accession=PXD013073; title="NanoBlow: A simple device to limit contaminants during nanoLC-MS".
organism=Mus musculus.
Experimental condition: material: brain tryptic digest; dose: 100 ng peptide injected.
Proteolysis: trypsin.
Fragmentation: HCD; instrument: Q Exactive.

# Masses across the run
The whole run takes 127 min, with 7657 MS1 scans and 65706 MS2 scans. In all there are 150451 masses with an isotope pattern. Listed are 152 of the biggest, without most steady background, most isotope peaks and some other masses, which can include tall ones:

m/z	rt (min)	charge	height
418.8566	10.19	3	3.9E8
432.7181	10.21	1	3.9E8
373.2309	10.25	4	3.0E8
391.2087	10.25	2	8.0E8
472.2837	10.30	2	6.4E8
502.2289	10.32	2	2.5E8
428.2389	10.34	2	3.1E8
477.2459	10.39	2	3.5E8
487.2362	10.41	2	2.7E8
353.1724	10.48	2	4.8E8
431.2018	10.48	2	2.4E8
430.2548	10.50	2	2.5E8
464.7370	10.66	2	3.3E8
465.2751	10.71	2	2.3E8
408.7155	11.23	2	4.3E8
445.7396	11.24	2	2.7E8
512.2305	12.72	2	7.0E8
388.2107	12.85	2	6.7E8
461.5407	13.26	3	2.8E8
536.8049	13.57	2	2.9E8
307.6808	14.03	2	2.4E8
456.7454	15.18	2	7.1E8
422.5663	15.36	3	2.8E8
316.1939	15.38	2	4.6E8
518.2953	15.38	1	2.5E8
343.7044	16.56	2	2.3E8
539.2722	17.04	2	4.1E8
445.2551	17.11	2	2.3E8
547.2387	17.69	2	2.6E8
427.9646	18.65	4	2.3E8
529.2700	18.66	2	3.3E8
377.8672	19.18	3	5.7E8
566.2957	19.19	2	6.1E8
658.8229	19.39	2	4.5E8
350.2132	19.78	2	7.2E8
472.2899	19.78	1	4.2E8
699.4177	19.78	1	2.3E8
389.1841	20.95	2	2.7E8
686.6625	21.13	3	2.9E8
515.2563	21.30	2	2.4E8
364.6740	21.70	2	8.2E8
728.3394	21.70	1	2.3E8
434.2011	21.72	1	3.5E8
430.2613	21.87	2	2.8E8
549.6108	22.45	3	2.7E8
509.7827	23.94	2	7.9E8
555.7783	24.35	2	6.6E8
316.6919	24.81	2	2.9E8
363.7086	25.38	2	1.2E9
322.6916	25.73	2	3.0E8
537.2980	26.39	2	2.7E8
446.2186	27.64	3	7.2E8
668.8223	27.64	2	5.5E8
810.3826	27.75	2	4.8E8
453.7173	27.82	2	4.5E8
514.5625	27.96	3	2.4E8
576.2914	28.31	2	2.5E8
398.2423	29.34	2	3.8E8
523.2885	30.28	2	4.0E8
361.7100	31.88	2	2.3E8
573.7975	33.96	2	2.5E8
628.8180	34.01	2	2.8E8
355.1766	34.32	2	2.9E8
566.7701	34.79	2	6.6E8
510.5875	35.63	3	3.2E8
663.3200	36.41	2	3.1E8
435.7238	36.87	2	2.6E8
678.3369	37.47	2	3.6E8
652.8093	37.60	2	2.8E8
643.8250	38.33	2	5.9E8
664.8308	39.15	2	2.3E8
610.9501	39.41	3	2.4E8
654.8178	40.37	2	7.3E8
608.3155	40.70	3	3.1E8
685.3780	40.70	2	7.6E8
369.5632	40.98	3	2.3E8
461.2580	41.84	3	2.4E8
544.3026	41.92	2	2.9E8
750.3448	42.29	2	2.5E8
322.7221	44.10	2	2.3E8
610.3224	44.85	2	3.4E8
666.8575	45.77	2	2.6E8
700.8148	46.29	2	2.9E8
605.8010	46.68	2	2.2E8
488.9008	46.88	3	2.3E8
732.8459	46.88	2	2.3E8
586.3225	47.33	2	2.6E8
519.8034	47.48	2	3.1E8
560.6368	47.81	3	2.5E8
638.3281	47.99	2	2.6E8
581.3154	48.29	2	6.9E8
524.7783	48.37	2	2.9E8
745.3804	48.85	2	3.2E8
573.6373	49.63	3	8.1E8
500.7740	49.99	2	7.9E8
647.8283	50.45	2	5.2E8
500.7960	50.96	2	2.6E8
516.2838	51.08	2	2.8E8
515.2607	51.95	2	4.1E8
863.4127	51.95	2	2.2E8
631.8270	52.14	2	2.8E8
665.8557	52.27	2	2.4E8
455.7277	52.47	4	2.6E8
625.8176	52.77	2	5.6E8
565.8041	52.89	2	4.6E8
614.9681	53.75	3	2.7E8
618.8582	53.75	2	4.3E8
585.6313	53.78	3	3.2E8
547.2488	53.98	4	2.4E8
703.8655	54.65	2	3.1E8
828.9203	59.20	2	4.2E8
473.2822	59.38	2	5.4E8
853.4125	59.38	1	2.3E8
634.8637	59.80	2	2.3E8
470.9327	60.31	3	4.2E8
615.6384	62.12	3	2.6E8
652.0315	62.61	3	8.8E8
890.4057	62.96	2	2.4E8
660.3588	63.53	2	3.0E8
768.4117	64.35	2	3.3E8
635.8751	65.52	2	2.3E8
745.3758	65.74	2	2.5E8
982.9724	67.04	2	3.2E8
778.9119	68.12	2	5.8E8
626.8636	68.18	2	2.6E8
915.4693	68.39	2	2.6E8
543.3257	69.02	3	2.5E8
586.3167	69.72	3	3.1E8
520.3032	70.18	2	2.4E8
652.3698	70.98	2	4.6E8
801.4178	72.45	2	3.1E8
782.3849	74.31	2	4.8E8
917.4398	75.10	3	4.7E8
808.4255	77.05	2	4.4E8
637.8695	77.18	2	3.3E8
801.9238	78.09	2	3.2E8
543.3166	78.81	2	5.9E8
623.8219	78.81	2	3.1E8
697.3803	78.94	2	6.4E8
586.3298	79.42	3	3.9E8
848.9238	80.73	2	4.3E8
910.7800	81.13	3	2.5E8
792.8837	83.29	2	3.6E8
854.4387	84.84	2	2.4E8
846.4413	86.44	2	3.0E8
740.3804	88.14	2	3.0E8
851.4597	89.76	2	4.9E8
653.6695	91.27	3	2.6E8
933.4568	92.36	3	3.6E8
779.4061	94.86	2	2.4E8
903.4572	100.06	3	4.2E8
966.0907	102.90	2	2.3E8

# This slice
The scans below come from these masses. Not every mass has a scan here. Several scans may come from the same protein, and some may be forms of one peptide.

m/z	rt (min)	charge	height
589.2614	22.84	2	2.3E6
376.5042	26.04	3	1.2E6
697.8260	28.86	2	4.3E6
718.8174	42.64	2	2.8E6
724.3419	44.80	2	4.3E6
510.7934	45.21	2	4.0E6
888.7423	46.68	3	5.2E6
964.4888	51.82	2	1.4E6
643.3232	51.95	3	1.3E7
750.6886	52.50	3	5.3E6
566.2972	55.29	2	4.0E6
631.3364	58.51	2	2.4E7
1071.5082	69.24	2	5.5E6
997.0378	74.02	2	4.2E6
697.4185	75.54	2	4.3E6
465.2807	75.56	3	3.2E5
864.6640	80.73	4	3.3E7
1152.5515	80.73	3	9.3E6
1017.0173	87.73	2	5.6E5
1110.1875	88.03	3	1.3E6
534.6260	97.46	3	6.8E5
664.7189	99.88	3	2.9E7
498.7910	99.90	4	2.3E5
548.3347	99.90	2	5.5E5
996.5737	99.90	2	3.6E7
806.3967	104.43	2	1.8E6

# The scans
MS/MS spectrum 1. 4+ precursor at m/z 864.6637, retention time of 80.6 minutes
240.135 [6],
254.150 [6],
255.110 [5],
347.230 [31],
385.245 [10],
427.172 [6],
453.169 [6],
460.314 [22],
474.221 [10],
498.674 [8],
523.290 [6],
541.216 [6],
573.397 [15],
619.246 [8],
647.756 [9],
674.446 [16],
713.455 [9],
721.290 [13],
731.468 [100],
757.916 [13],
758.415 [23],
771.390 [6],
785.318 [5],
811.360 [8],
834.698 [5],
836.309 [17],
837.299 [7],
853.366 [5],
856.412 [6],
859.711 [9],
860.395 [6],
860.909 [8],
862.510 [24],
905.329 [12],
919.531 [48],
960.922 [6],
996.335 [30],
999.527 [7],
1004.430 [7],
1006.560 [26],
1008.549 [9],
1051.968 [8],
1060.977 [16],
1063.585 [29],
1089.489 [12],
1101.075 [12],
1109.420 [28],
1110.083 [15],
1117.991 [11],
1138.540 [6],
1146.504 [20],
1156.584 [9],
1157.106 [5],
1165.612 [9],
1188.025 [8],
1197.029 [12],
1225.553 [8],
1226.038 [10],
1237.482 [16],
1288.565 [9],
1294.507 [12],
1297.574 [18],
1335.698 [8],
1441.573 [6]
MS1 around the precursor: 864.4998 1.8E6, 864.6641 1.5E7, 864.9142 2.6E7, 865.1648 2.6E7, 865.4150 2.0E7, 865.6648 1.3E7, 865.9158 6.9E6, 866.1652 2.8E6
Interpretation: KESESC(cam)DC(cam)LQGFQLTHSLGGGTGSGMGTLLISK
Confidence: 99%
Source protein: Tubulin beta-2A chain (Tubb2a, Q7TMM9) (or a close relative)
Peak labels: 240.135 = b2-H2O | 347.230 = y3 | 385.245 = internal GTLL | 460.314 = y4 | 474.221 = b4 | 498.674 = b8++ | 523.290 = y11-H2O++ | 573.397 = y5 | 619.246 = b10++ | 647.756 = b11++ | 674.446 = y6 | 713.455 = y7-H2O | 721.290 = b6 | 731.468 = y7 | 785.318 = b13++ | 836.309 = b7 | 860.395 = precursor-NH3++++ | 862.510 = y8 | 919.531 = y9 | 960.922 = b16++ | 996.335 = b8 | 999.527 = y21-NH3++ | 1004.430 = b17++ | 1006.560 = y10 | 1051.968 = b18-H2O++ | 1060.977 = b18++ | 1063.585 = y11 | 1089.489 = b19++ | 1101.075 = y23-H2O++ | 1109.420 = b9 | 1110.083 = y23++ | 1117.991 = b20++ | 1146.504 = b21++ | 1188.025 = b22-H2O++ | 1197.029 = b22++ | 1225.553 = b23++ | 1237.482 = b10 | 1288.565 = b25-H2O++ | 1294.507 = b11 | 1297.574 = b25++ | 1335.698 = y15 | 1441.573 = b12

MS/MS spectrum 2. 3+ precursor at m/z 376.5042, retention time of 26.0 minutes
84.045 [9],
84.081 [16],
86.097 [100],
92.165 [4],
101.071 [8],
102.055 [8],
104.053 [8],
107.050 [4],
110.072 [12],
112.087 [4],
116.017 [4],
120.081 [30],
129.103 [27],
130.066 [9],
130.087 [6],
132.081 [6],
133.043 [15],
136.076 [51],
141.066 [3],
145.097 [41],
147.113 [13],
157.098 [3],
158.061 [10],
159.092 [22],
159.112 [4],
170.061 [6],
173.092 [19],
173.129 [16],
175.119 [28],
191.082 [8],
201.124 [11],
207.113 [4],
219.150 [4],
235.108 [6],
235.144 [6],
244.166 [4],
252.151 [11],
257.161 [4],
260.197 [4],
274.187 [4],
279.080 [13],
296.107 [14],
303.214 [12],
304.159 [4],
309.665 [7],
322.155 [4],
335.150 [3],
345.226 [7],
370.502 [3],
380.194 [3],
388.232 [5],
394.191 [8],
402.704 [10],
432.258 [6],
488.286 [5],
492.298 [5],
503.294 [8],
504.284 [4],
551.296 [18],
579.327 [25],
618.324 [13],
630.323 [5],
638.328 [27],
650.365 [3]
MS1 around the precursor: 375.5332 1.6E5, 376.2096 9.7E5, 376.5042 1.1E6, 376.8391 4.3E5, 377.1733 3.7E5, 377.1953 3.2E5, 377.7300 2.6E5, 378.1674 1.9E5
Interpretation: C(cam)YWDAEKR
Confidence: 99%
Source protein: Aspartate aminotransferase, cytoplasmic (Got1, P05201)
Peak labels: 84.045 = imm. E-H2O | 84.081 = imm. K-NH3 | 102.055 = imm. E | 112.087 = imm. R-NH3 | 133.043 = a1 | 136.076 = imm. Y | 159.092 = imm. W | 175.119 = y1 | 252.151 = y4++ | 296.107 = a2 | 303.214 = y2 | 309.665 = y5++ | 370.502 = precursor-H2O+++ | 394.191 = y6-NH3++ | 402.704 = y6++ | 432.258 = y3 | 503.294 = y4 | 618.324 = y5

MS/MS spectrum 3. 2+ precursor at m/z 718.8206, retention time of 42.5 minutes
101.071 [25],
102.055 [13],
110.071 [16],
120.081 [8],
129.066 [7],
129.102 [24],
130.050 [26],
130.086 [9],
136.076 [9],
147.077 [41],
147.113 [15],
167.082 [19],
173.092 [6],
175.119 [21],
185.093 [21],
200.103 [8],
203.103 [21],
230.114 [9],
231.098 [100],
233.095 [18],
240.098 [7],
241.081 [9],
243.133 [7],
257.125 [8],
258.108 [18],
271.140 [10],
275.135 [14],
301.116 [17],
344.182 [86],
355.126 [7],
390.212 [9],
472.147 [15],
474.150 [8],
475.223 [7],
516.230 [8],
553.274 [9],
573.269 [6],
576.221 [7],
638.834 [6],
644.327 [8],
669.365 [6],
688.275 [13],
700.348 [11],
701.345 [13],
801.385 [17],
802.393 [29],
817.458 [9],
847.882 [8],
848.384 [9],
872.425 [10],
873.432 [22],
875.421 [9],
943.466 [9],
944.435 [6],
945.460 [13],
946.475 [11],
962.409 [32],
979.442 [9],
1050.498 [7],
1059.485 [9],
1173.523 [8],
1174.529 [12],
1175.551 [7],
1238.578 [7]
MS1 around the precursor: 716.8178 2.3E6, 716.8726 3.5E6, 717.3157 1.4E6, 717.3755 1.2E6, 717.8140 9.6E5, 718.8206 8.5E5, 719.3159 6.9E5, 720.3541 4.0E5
Interpretation: TELMPSTTEGDQQ
Confidence: 99%
Source protein: CKLF-like MARVEL transmembrane domain-containing protein 5 (Cmtm5, Q9D6G9)
Peak labels: 101.071 = imm. Q | 102.055 = imm. E | 129.066 = y1-H2O | 130.050 = y1-NH3 | 147.077 = y1 | 203.103 = a2 | 231.098 = b2 | 257.125 = y2-H2O | 258.108 = y2-NH3 | 275.135 = y2 | 301.116 = internal GDQ | 344.182 = b3 | 475.223 = b4 | 516.230 = internal PSTTE | 576.221 = y5 | 962.409 = y9

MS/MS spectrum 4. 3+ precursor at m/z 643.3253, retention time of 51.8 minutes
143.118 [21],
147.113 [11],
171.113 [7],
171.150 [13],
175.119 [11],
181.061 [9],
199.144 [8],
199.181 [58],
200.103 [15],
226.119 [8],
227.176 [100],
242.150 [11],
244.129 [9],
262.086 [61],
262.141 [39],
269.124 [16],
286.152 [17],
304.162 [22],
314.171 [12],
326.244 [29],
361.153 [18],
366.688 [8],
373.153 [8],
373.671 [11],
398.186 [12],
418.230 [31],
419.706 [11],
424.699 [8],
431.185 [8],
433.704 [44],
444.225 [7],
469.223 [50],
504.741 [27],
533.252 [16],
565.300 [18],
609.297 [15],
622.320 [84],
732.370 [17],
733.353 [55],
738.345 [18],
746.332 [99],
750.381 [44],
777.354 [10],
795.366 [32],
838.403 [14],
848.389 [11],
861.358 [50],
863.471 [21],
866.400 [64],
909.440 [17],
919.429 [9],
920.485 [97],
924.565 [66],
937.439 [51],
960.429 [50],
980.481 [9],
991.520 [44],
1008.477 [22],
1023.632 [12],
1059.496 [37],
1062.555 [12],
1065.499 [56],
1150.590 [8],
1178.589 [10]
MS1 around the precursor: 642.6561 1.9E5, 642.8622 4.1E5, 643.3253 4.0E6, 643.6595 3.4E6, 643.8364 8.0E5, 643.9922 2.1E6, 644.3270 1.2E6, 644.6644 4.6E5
Interpretation: ERPPEEGAAAGLQGFGVDK
Confidence: 99%
Source protein: CKLF-like MARVEL transmembrane domain-containing protein 5 (Cmtm5, Q9D6G9)
Peak labels: 143.118 = internal GL-CO | 147.113 = y1 | 171.113 = internal GL | 200.103 = internal GAA | 242.150 = internal LQ | 244.129 = y2-H2O | 262.141 = y2 | 269.124 = b2-NH3 | 286.152 = b2 | 366.688 = y7-H2O++ | 398.186 = b7++ | 418.230 = y4 | 424.699 = b8-H2O++ | 433.704 = b8++ | 469.223 = b9++ | 504.741 = b10++ | 533.252 = b11++ | 565.300 = y5 | 609.297 = b5 | 622.320 = y6 | 732.370 = y7-H2O | 733.353 = y7-NH3 | 738.345 = b6 | 750.381 = y7 | 777.354 = b7-H2O | 795.366 = b7 | 838.403 = a8 | 848.389 = b8-H2O | 863.471 = y8 | 866.400 = b8 | 909.440 = a9 | 919.429 = b9-H2O | 920.485 = y9 | 937.439 = b9 | 980.481 = a10 | 991.520 = y10 | 1008.477 = b10 | 1062.555 = y11 | 1065.499 = b11 | 1150.590 = a12 | 1178.589 = b12

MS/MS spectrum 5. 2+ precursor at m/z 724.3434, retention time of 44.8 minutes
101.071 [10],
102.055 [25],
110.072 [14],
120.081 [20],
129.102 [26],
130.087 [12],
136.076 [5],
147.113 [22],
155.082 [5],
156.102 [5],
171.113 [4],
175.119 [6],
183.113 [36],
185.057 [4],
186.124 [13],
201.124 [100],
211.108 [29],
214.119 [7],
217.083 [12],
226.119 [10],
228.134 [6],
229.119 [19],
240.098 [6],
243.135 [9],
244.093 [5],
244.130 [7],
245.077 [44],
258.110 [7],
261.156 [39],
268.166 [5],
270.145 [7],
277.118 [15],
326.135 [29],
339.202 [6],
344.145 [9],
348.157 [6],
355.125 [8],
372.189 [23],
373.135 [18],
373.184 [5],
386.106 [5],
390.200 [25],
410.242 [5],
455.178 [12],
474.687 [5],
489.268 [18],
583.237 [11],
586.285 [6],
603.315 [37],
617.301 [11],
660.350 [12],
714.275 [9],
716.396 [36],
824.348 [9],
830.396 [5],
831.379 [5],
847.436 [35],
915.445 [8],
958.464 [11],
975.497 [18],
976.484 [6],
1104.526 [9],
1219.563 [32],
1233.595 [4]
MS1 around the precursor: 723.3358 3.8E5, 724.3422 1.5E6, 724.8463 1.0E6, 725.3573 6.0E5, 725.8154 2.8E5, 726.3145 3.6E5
Interpretation: EVDEQMLNVQ(deam)NK
Confidence: 95%
Source protein: Tubulin beta-2A chain (Tubb2a, Q7TMM9) (or a close relative)
Peak labels: 101.071 = imm. Q | 102.055 = a1 | 129.102 = y1-H2O | 130.087 = y1-NH3 | 147.113 = y1 | 186.124 = internal NV-CO | 201.124 = a2 | 211.108 = b2-H2O | 214.119 = internal NV | 217.083 = internal DE-CO | 228.134 = internal LN | 229.119 = b2 | 240.098 = internal EQ-H2O | 244.093 = internal Q(deam)N | 244.130 = y2-NH3 | 245.077 = internal DE | 258.110 = internal EQ | 261.156 = y2 | 326.135 = b3-H2O | 344.145 = b3 | 355.125 = internal DEQ-H2O | 372.189 = y3-H2O | 373.135 = internal DEQ | 390.200 = y3 | 455.178 = b4-H2O | 489.268 = y4 | 583.237 = b5-H2O | 586.285 = y5-NH3 | 603.315 = y5 | 714.275 = b6-H2O | 716.396 = y6 | 847.436 = y7 | 958.464 = y8-NH3 | 975.497 = y8 | 1219.563 = y10

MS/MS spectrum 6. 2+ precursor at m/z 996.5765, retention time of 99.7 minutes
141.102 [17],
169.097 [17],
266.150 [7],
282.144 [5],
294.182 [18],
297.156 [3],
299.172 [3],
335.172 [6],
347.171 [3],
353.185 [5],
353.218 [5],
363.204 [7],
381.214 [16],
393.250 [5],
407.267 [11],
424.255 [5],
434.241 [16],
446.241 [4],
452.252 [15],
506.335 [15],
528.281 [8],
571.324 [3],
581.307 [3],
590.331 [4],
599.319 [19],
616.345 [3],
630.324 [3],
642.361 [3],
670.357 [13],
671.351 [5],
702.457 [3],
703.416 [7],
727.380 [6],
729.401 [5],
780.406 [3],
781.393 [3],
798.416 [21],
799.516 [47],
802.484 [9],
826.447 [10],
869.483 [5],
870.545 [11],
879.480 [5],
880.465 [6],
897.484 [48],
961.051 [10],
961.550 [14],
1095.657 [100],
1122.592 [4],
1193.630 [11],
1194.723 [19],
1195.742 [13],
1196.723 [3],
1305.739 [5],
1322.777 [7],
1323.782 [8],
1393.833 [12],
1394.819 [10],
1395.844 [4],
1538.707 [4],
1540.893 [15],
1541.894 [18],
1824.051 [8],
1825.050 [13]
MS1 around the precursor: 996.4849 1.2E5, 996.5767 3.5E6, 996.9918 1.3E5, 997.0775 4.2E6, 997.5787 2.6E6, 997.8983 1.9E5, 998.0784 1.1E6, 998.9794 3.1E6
Interpretation: APPSVFAQVPQAPPVLVFK
Confidence: 99%
Source protein: Aspartate aminotransferase, cytoplasmic (Got1, P05201)
Peak labels: 141.102 = a2 | 169.097 = b2 | 266.150 = b3 | 282.144 = internal PPS | 294.182 = y2 | 297.156 = internal PQA | 299.172 = internal AQV | 335.172 = b4-H2O | 347.171 = internal FAQ | 353.185 = b4 | 381.214 = internal PPSV | 393.250 = y3 | 407.267 = internal PPVL | 424.255 = a5 | 434.241 = b5-H2O | 446.241 = internal VFAQ | 452.252 = b5 | 506.335 = y4 | 528.281 = internal PPSVF | 571.324 = a6 | 581.307 = b6-H2O | 590.331 = internal PQAPPV | 599.319 = b6 | 630.324 = internal PSVFAQ | 642.361 = a7 | 670.357 = b7 | 702.457 = y6 | 780.406 = b8-H2O | 781.393 = b8-NH3 | 798.416 = b8 | 799.516 = y7 | 869.483 = a9 | 870.545 = y8 | 879.480 = b9-H2O | 880.465 = b9-NH3 | 897.484 = b9 | 961.051 = y18++ | 961.550 = y18++ isotope | 1095.657 = y10 | 1122.592 = b11 | 1193.630 = b12 | 1194.723 = y11 | 1322.777 = y12 | 1323.782 = y12 isotope | 1393.833 = y13 | 1540.893 = y14 | 1541.894 = y14 isotope | 1824.051 = y17 | 1825.050 = y17 isotope

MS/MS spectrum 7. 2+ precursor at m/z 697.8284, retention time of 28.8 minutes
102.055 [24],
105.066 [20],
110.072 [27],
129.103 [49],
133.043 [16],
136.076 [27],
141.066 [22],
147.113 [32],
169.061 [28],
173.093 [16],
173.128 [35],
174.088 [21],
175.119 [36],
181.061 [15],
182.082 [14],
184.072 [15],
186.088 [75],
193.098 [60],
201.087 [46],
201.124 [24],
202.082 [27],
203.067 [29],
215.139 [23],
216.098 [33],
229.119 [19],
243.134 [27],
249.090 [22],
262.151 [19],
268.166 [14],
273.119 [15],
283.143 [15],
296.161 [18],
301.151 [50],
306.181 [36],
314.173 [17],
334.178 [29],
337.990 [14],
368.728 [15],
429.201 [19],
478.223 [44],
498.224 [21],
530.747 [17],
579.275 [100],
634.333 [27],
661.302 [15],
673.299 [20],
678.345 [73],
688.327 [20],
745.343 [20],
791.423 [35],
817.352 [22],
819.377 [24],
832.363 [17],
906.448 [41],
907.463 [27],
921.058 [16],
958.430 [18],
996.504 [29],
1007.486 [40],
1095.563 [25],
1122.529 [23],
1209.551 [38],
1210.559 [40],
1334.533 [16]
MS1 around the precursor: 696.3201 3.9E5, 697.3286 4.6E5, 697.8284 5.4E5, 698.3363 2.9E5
Interpretation: ANSDTDLVTSESR
Confidence: 99%
Source protein: E3 ubiquitin-protein ligase HECW2 (Hecw2, Q6I6G8)
Peak labels: 102.055 = imm. E | 169.061 = b2-NH3 | 175.119 = y1 | 186.088 = b2 | 262.151 = y2 | 273.119 = b3 | 478.223 = y4 | 579.275 = y5 | 661.302 = y6-NH3 | 678.345 = y6 | 791.423 = y7 | 906.448 = y8 | 1007.486 = y9 | 1122.529 = y10 | 1209.551 = y11 | 1210.559 = y11 isotope

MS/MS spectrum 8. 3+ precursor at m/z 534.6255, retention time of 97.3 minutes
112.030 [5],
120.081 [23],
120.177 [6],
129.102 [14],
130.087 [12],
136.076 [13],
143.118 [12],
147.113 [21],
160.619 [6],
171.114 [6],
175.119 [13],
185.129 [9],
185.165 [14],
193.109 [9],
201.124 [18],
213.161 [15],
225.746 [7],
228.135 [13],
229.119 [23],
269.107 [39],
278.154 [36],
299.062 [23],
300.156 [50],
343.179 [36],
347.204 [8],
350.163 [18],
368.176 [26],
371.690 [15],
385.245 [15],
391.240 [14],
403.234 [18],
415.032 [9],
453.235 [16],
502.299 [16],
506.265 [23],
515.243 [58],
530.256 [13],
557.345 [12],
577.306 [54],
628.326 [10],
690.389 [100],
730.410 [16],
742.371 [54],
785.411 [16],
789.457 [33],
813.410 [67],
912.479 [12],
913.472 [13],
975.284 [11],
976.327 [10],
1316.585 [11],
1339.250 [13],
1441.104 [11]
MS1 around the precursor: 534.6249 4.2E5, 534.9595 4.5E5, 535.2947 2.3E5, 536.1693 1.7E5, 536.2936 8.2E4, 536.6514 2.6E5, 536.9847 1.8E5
Interpretation: HMVFLGGAVLADIMK
Confidence: 99%
Source protein: Actin-related protein 2 (Actr2, P61161)
Peak labels: 120.081 = imm. F | 129.102 = y1-H2O | 130.087 = y1-NH3 | 143.118 = internal LG-CO | 147.113 = y1 | 171.114 = internal LG | 185.129 = internal LA | 185.165 = internal VL-CO | 201.124 = internal DI-CO | 213.161 = internal VL | 228.135 = internal LGG | 229.119 = internal DI | 269.107 = b2 | 278.154 = y2 | 300.156 = internal LAD | 343.179 = b6++ | 350.163 = b3-H2O | 368.176 = b3 | 371.690 = b7++ | 391.240 = y3 | 506.265 = y4 | 515.243 = b4 | 577.306 = y5 | 628.326 = b5 | 690.389 = y6 | 742.371 = b7 | 785.411 = a8 | 789.457 = y7 | 813.410 = b8 | 912.479 = b9

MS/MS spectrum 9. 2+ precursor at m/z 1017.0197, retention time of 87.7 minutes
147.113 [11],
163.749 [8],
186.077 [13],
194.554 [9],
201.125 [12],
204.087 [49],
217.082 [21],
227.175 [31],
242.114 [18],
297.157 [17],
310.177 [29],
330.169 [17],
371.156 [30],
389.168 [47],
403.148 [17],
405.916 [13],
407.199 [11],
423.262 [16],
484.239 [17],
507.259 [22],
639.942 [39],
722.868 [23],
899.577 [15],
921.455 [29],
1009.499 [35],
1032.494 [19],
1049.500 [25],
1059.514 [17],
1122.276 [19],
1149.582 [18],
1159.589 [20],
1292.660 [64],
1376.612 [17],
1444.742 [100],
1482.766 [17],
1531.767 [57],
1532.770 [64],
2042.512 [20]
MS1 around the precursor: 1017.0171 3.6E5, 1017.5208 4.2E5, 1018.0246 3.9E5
Interpretation: ATSEISPAQVQGYFMLYK
Confidence: 90%
Source protein: Mitochondrial chaperone BCS1 (Bcs1l, Q9CZP5)
Peak labels: 147.113 = y1 | 201.125 = internal IS | 217.082 = internal SE | 242.114 = b3-H2O | 297.157 = internal PAQ | 310.177 = y2 | 330.169 = internal SEI | 371.156 = b4-H2O | 389.168 = b4 | 423.262 = y3 | 484.239 = b5-H2O | 722.868 = y12++ | 921.455 = y7 | 1032.494 = y8-NH3 | 1049.500 = y8 | 1444.742 = y12 | 1531.767 = y13 | 1532.770 = y13 isotope

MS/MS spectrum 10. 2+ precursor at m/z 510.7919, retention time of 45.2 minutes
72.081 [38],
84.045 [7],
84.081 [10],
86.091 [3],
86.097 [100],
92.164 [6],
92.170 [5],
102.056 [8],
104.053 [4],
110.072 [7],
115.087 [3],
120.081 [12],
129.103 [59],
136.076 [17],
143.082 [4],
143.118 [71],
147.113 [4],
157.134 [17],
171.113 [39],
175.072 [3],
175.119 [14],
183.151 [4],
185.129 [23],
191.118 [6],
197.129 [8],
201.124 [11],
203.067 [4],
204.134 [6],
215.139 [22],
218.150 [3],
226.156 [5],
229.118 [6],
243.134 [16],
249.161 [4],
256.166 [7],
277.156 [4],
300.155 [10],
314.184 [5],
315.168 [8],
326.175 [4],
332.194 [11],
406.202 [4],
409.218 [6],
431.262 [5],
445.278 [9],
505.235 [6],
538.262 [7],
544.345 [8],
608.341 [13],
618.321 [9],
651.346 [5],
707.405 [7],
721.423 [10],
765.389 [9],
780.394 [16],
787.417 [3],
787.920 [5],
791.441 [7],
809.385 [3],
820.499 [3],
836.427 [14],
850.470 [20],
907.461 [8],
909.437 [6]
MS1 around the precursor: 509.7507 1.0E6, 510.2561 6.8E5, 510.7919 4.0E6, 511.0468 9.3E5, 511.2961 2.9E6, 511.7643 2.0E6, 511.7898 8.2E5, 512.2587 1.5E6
Interpretation: AVELYIQGK
Confidence: 99%
Source protein: Voltage-dependent calcium channel subunit alpha-2/delta-1 (Cacna2d1, O08532)
Peak labels: 72.081 = imm. V | 84.045 = imm. E-H2O | 84.081 = imm. K-NH3 | 86.097 = imm. L/I | 102.056 = imm. E | 129.103 = y1-H2O | 136.076 = imm. Y | 143.118 = a2 | 147.113 = y1 | 171.113 = b2 | 201.124 = internal VE-CO | 204.134 = y2 | 215.139 = internal EL-CO | 229.118 = internal VE | 243.134 = internal EL | 249.161 = internal LY-CO | 277.156 = internal LY | 300.155 = b3 | 314.184 = y3-H2O | 315.168 = y3-NH3 | 332.194 = y3 | 445.278 = y4 | 608.341 = y5 | 721.423 = y6 | 850.470 = y7
Likely interfering peptide: IAAFLQSDR, 2+, precursor 510.78. Ions: 175.119 = y1 | 185.129 = b2 | 256.166 = b3 | 505.235 = y4 | 618.321 = y5 | 765.389 = y6 | 836.427 = y7 | 907.461 = y8

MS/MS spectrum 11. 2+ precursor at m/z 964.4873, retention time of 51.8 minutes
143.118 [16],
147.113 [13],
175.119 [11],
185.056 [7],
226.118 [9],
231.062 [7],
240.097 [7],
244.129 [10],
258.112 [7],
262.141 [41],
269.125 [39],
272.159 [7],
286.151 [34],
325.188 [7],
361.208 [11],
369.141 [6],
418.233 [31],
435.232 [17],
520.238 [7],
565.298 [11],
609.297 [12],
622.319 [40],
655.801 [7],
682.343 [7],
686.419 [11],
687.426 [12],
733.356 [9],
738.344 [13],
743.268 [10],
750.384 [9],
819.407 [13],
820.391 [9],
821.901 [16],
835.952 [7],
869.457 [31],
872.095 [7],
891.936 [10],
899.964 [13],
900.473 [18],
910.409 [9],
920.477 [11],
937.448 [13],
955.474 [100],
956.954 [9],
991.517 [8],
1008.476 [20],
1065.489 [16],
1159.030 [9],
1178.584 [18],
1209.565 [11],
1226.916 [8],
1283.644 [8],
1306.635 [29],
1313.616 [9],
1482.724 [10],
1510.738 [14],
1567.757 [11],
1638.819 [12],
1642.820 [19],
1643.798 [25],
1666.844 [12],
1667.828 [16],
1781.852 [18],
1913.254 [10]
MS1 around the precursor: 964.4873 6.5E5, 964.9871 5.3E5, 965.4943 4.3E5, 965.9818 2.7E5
Same neutral mass as scan 4, at another charge and at about the same time. The peaks in common include that scan's y1, y2, y4, y5, y6, y7, y9 and y10.
Interpretation: ERPPEEGAAAGLQGFGVDK
Confidence: 99%
Source protein: CKLF-like MARVEL transmembrane domain-containing protein 5 (Cmtm5, Q9D6G9)
Peak labels: 147.113 = y1 | 240.097 = internal EGA-H2O | 244.129 = y2-H2O | 258.112 = internal EGA | 262.141 = y2 | 269.125 = b2-NH3 | 286.151 = b2 | 361.208 = y3 | 418.233 = y4 | 565.298 = y5 | 609.297 = b5 | 622.319 = y6 | 682.343 = b14++ | 733.356 = y7-NH3 | 738.344 = b6 | 750.384 = y7 | 821.901 = y17++ | 899.964 = y18++ | 900.473 = y18++ isotope | 920.477 = y9 | 937.448 = b9 | 955.474 = precursor-H2O++ | 991.517 = y10 | 1008.476 = b10 | 1065.489 = b11 | 1178.584 = b12 | 1306.635 = b13 | 1510.738 = b15 | 1567.757 = b16 | 1638.819 = a17 | 1642.820 = y17 | 1666.844 = b17 | 1781.852 = b18

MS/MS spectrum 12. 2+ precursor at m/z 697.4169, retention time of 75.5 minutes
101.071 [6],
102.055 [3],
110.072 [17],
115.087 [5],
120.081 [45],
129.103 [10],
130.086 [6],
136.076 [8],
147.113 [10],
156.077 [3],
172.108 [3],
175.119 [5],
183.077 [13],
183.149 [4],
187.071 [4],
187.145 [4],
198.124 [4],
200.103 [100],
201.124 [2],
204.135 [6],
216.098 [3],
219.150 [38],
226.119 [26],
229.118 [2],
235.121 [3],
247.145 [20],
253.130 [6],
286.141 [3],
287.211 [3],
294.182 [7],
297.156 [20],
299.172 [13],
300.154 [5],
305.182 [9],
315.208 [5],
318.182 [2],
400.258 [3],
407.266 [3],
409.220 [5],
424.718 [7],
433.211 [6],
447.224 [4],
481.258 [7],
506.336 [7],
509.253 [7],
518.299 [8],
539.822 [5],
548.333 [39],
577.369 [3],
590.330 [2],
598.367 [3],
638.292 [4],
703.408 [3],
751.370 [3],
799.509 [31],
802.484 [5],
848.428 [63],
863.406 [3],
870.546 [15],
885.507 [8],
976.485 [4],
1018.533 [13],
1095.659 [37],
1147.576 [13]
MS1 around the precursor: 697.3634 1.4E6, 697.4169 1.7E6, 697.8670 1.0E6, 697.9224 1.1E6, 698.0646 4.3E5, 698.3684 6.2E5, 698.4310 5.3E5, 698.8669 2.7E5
Compared with scan 6, the neutral mass is about 598.32 Da lighter. Shared peaks include that scan's y2, y4, y7, y8 and y10. Shifted by that mass: that scan's b8 to 200.103 (b2 here), b9 to 299.172 (b3 here).
Interpretation: AQVPQAPPVLVFK
Confidence: 98%
Source protein: Aspartate aminotransferase, cytoplasmic (Got1, P05201)
Peak labels: 101.071 = imm. Q | 120.081 = imm. F | 129.103 = y1-H2O | 130.086 = y1-NH3 | 147.113 = y1 | 172.108 = a2 | 183.077 = b2-NH3 | 198.124 = internal PQ-CO | 200.103 = b2 | 219.150 = internal VF-CO | 226.119 = internal PQ | 247.145 = internal VF | 294.182 = y2 | 297.156 = internal PQA | 299.172 = b3 | 400.258 = y7++ | 407.266 = internal PPVL | 506.336 = y4 | 539.822 = y10-NH3++ | 548.333 = y10++ | 590.330 = internal PQAPPV | 799.509 = y7 | 870.546 = y8 | 1095.659 = y10

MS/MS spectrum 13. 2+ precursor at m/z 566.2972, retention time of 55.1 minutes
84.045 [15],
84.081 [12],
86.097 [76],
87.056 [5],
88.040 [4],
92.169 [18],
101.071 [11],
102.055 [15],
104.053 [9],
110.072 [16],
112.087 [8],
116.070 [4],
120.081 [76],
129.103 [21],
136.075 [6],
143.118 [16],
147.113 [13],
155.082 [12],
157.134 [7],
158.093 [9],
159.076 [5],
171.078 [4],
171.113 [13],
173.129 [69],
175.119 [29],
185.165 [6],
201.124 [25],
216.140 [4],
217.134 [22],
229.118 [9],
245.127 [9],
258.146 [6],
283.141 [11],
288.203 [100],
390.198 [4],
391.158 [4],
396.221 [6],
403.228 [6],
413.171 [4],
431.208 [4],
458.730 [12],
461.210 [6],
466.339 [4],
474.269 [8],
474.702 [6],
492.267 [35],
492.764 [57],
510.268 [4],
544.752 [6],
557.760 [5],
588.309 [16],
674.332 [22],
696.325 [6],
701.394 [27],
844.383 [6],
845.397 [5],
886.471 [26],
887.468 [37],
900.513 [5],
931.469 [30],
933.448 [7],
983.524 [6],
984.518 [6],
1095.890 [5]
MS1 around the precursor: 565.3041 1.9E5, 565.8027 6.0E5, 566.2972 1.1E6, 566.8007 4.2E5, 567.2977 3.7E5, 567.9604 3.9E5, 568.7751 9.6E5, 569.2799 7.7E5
Interpretation: FPGQ(deam)LNADLR
Confidence: 90%
Could also be: FPGQLNADLR as its M+1 isotope 5%
Source protein: Tubulin beta-2A chain (Tubb2a, Q7TMM9) (or a close relative)
Peak labels (best match): 86.097 = imm. L/I | 87.056 = imm. N | 88.040 = imm. D | 112.087 = imm. R-NH3 | 120.081 = imm. F | 155.082 = internal PG | 158.093 = y1-NH3 | 175.119 = y1 | 201.124 = internal DL-CO | 217.134 = a2 | 229.118 = internal DL | 245.127 = b2 | 288.203 = y2 | 403.228 = y3 | 474.269 = y4 | 492.764 = y9++ | 588.309 = y5 | 701.394 = y6 | 844.383 = b8 | 887.468 = y8 | 984.518 = y9

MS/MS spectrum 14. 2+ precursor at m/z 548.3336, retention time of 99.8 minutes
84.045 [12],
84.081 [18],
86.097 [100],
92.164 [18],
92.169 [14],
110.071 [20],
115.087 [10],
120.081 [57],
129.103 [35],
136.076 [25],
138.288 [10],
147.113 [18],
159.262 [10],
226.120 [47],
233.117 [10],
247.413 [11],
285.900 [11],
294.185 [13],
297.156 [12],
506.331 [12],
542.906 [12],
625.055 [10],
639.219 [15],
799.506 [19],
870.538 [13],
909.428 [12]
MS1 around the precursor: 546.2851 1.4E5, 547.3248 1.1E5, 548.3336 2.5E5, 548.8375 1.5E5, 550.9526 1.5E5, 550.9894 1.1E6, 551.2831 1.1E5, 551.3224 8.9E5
Relative to scan 12, the neutral mass is about 298.17 Da lighter. Recurring here: scan 12's y1, y2, y4, y7 and y8.
Interpretation: PQAPPVLVFK
Confidence: 99%
Source protein: Aspartate aminotransferase, cytoplasmic (Got1, P05201)
Peak labels: 84.045 = imm. Q-NH3 | 84.081 = imm. K-NH3 | 86.097 = imm. L/I | 120.081 = imm. F | 129.103 = y1-H2O | 147.113 = y1 | 226.120 = b2 | 294.185 = y2 | 297.156 = b3 | 506.331 = y4 | 799.506 = y7 | 870.538 = y8

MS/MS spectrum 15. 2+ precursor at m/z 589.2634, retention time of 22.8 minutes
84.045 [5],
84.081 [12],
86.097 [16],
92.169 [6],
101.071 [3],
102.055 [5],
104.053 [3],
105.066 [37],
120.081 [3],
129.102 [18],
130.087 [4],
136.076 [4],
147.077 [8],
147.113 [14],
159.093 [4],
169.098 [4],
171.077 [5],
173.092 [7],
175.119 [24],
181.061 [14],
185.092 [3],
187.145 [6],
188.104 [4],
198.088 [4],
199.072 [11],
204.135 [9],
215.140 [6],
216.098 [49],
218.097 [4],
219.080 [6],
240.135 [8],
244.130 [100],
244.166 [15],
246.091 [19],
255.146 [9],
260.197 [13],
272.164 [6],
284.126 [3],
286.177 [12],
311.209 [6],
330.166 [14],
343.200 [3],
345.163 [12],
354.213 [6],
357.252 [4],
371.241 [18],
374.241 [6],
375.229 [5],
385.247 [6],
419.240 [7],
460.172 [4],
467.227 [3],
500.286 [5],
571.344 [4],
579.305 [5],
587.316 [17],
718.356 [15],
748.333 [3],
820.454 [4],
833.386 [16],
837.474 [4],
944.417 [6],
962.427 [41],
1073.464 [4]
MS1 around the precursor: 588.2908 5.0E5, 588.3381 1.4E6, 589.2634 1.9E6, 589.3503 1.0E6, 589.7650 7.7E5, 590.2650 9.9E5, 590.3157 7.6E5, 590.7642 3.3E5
Interpretation: SQEDMSEPVR
Confidence: 99%
Source protein: CLIP-associating protein 2 (Clasp2, Q8BRT1)
Peak labels: 84.045 = imm. E-H2O | 101.071 = imm. Q | 102.055 = imm. E | 104.053 = imm. M | 175.119 = y1 | 188.104 = a2 | 198.088 = b2-H2O | 199.072 = b2-NH3 | 216.098 = b2 | 354.213 = y3-NH3 | 371.241 = y3 | 460.172 = b4 | 500.286 = y4 | 587.316 = y5 | 718.356 = y6 | 833.386 = y7 | 944.417 = y8-H2O | 962.427 = y8 | 1073.464 = y9-NH3

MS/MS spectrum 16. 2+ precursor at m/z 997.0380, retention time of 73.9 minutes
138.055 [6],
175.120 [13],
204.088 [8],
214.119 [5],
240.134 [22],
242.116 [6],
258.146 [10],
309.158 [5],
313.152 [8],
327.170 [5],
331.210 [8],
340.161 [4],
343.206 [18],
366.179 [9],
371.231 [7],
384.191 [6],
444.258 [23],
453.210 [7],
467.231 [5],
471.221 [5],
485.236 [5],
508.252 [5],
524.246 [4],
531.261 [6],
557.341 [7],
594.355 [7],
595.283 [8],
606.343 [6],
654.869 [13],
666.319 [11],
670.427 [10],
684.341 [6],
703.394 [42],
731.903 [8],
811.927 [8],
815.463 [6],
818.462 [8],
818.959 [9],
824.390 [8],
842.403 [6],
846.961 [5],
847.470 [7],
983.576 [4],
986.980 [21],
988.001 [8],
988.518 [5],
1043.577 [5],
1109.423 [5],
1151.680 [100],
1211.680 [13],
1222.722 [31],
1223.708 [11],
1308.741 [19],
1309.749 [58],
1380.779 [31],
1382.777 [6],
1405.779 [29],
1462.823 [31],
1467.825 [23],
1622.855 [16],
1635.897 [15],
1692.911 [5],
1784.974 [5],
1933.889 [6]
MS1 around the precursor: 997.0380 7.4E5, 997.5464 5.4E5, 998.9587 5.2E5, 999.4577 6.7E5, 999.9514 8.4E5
Interpretation: AAASGPASASAPAAEILLTPAR
Confidence: 99%
Source protein: Integral membrane protein 2C (Itm2c, Q91VK4)
Peak labels: 175.120 = y1 | 214.119 = b3 | 240.134 = internal APA | 242.116 = internal SGP | 313.152 = internal ASGP | 340.161 = b5-H2O | 343.206 = y3 | 444.258 = y4 | 485.236 = internal PASASA | 508.252 = b7-H2O | 557.341 = y5 | 595.283 = b8-H2O | 666.319 = b9-H2O | 670.427 = y6 | 684.341 = b9 | 818.462 = y17++ | 818.959 = y17++ isotope | 824.390 = b11-H2O | 842.403 = b11 | 846.961 = y18++ | 847.470 = y18++ isotope | 983.576 = y9 | 988.518 = precursor-NH3++ | 1151.680 = y11 | 1222.722 = y12 | 1309.749 = y13 | 1380.779 = y14 | 1467.825 = y15 | 1635.897 = y17 | 1692.911 = y18

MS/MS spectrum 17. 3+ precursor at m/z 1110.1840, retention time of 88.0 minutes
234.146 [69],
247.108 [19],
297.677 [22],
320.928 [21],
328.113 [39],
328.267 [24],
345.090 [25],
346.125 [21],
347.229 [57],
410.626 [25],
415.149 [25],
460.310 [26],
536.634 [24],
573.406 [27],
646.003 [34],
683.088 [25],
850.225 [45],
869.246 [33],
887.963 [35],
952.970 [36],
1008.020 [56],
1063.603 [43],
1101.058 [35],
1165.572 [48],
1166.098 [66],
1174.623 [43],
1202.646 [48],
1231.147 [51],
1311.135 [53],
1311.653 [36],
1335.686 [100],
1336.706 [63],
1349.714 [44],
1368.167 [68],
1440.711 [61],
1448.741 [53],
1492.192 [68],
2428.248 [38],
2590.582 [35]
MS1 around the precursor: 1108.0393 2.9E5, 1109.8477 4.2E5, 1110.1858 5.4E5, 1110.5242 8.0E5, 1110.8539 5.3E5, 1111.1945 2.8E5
Interpretation: ESESC(cam)DC(cam)LQGFQLTHSLGGGTGSGMGTLLISK as its M+1 isotope
Confidence: 35%
Could also be: ESESC(cam)DC(cam)LQ(deam)GFQLTHSLGGGTGSGMGTLLISK 35%; ESESC(cam)DC(cam)LQGFQ(deam)LTHSLGGGTGSGMGTLLISK 15%
Source protein: Tubulin beta-2A chain (Tubb2a, Q7TMM9) (or a close relative), if the peptide is right
Peak labels (best match): 234.146 = y2 | 328.113 = b3-H2O | 346.125 = b3 | 347.229 = y3 | 415.149 = b4-H2O | 460.310 = y4 | 573.406 = y5 | 850.225 = b7-H2O | 1008.020 = y21++ | 1063.603 = y11 | 1101.058 = y23-H2O++ | 1165.572 = y24-NH3++ | 1335.686 = y15 | 1368.167 = y27++

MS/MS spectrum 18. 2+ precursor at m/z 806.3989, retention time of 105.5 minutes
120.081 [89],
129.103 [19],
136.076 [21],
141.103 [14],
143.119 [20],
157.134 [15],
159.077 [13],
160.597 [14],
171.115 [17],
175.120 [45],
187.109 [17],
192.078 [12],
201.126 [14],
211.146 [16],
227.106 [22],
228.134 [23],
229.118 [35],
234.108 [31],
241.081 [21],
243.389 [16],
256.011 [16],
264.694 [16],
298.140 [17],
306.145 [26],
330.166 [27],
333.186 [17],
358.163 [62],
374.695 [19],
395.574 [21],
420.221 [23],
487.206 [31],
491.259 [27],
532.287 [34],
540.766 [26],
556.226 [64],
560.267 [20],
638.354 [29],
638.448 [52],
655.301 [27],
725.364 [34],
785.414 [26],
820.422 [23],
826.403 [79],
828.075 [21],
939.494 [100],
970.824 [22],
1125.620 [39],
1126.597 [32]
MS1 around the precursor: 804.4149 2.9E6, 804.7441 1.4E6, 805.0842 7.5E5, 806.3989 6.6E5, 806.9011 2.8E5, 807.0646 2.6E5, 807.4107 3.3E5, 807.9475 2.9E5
Interpretation: (ac)-TDVESVITSFASSAR
Confidence: 99%
Source protein: cAMP-dependent protein kinase inhibitor beta (Pkib, Q04758)
Peak labels: 120.081 = imm. F | 159.077 = internal AS | 175.120 = y1 | 187.109 = internal SV | 201.126 = internal VE-CO | 229.118 = internal VE | 241.081 = b2-H2O | 306.145 = internal SFA | 330.166 = a3 | 333.186 = y3 | 358.163 = b3 | 420.221 = y4 | 487.206 = b4 | 491.259 = y5 | 556.226 = b5-H2O | 655.301 = b6-H2O | 725.364 = y7 | 826.403 = y8 | 939.494 = y9

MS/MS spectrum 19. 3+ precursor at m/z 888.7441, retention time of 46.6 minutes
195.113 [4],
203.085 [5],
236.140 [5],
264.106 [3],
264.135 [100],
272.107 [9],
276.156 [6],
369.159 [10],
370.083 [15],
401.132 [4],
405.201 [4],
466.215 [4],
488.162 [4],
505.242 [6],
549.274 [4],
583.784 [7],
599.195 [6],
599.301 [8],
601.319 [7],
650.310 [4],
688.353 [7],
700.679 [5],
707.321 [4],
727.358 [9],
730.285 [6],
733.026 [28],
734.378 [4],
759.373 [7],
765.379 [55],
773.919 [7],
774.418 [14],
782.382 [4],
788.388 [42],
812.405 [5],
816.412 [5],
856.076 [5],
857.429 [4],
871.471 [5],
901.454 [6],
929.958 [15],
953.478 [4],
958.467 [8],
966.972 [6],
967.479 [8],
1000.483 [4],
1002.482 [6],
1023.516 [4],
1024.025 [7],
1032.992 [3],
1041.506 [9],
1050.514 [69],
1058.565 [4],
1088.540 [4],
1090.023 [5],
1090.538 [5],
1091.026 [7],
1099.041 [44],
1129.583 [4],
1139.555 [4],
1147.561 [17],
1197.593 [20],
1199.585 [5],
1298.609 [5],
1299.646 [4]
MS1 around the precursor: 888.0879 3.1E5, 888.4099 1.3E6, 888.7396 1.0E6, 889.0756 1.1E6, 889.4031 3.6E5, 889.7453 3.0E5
Interpretation: VEPFVC(cam)AQC(cam)RTDFTPHWKQ(deam)EK
Confidence: 30%
Source protein: Transcriptional repressor p66-beta (Gatad2b, Q8VHR5), if the peptide is right
Peak labels: 276.156 = y2 | 405.201 = y3 | 650.310 = y10-NH3++ | 953.478 = y7 | 966.972 = y15++ | 967.479 = y15++ isotope | 1298.609 = y10-H2O

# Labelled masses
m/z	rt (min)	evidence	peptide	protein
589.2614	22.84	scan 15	SQEDMSEPVR	Clasp2
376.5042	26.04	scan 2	C(cam)YWDAEKR	Got1
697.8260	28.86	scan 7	ANSDTDLVTSESR	Hecw2
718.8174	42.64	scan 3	TELMPSTTEGDQQ	Cmtm5
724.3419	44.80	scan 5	EVDEQMLNVQ(deam)NK	Tubb2a (or a close relative)
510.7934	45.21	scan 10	AVELYIQGK	Cacna2d1
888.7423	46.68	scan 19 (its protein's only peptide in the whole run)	VEPFVC(cam)AQC(cam)RTDFTPHWKQ(deam)EK (only a guess)	Gatad2b, if the peptide is right (rests on one peptide)
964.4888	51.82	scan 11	ERPPEEGAAAGLQGFGVDK	Cmtm5
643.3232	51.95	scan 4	ERPPEEGAAAGLQGFGVDK	Cmtm5
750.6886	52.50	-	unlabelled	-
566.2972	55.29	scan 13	FPGQ(deam)LNADLR	Tubb2a (or a close relative)
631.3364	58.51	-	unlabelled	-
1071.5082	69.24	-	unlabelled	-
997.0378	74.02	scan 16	AAASGPASASAPAAEILLTPAR	Itm2c
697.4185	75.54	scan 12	AQVPQAPPVLVFK	Got1
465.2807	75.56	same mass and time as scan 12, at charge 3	AQVPQAPPVLVFK	Got1
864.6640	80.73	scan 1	KESESC(cam)DC(cam)LQGFQLTHSLGGGTGSGMGTLLISK	Tubb2a (or a close relative)
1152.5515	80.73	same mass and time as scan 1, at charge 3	KESESC(cam)DC(cam)LQGFQLTHSLGGGTGSGMGTLLISK	Tubb2a (or a close relative)
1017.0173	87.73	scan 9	ATSEISPAQVQGYFMLYK	Bcs1l
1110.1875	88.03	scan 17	ESESC(cam)DC(cam)LQGFQLTHSLGGGTGSGMGTLLISK as its M+1 isotope (only a guess)	Tubb2a (or a close relative), if the peptide is right
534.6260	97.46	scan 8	HMVFLGGAVLADIMK	Actr2
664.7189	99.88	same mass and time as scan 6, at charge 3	APPSVFAQVPQAPPVLVFK	Got1
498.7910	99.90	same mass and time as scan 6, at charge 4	APPSVFAQVPQAPPVLVFK	Got1
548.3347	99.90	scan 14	PQAPPVLVFK	Got1
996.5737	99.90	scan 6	APPSVFAQVPQAPPVLVFK	Got1
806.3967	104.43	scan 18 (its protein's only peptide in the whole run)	(ac)-TDVESVITSFASSAR	Pkib (rests on one peptide)

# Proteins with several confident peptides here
- Scans 1, 5 and 13: 3 peptides of Tubulin beta-2A chain (Tubb2a, Q7TMM9). These scans cover residues 122-154, 242-251 and 325-336 of its 445 residues. Each could also come from a close relative. Scan 17 may belong here too.
- Scans 2, 6, 12 and 14: 4 peptides of Aspartate aminotransferase, cytoplasmic (Got1, P05201). These scans cover residues 2-20 and 160-167 of its 413 residues.
- Scans 3, 4 and 11: 2 peptides of CKLF-like MARVEL transmembrane domain-containing protein 5 (Cmtm5, Q9D6G9). These scans cover residues 9-27 and 144-156 of its 156 residues.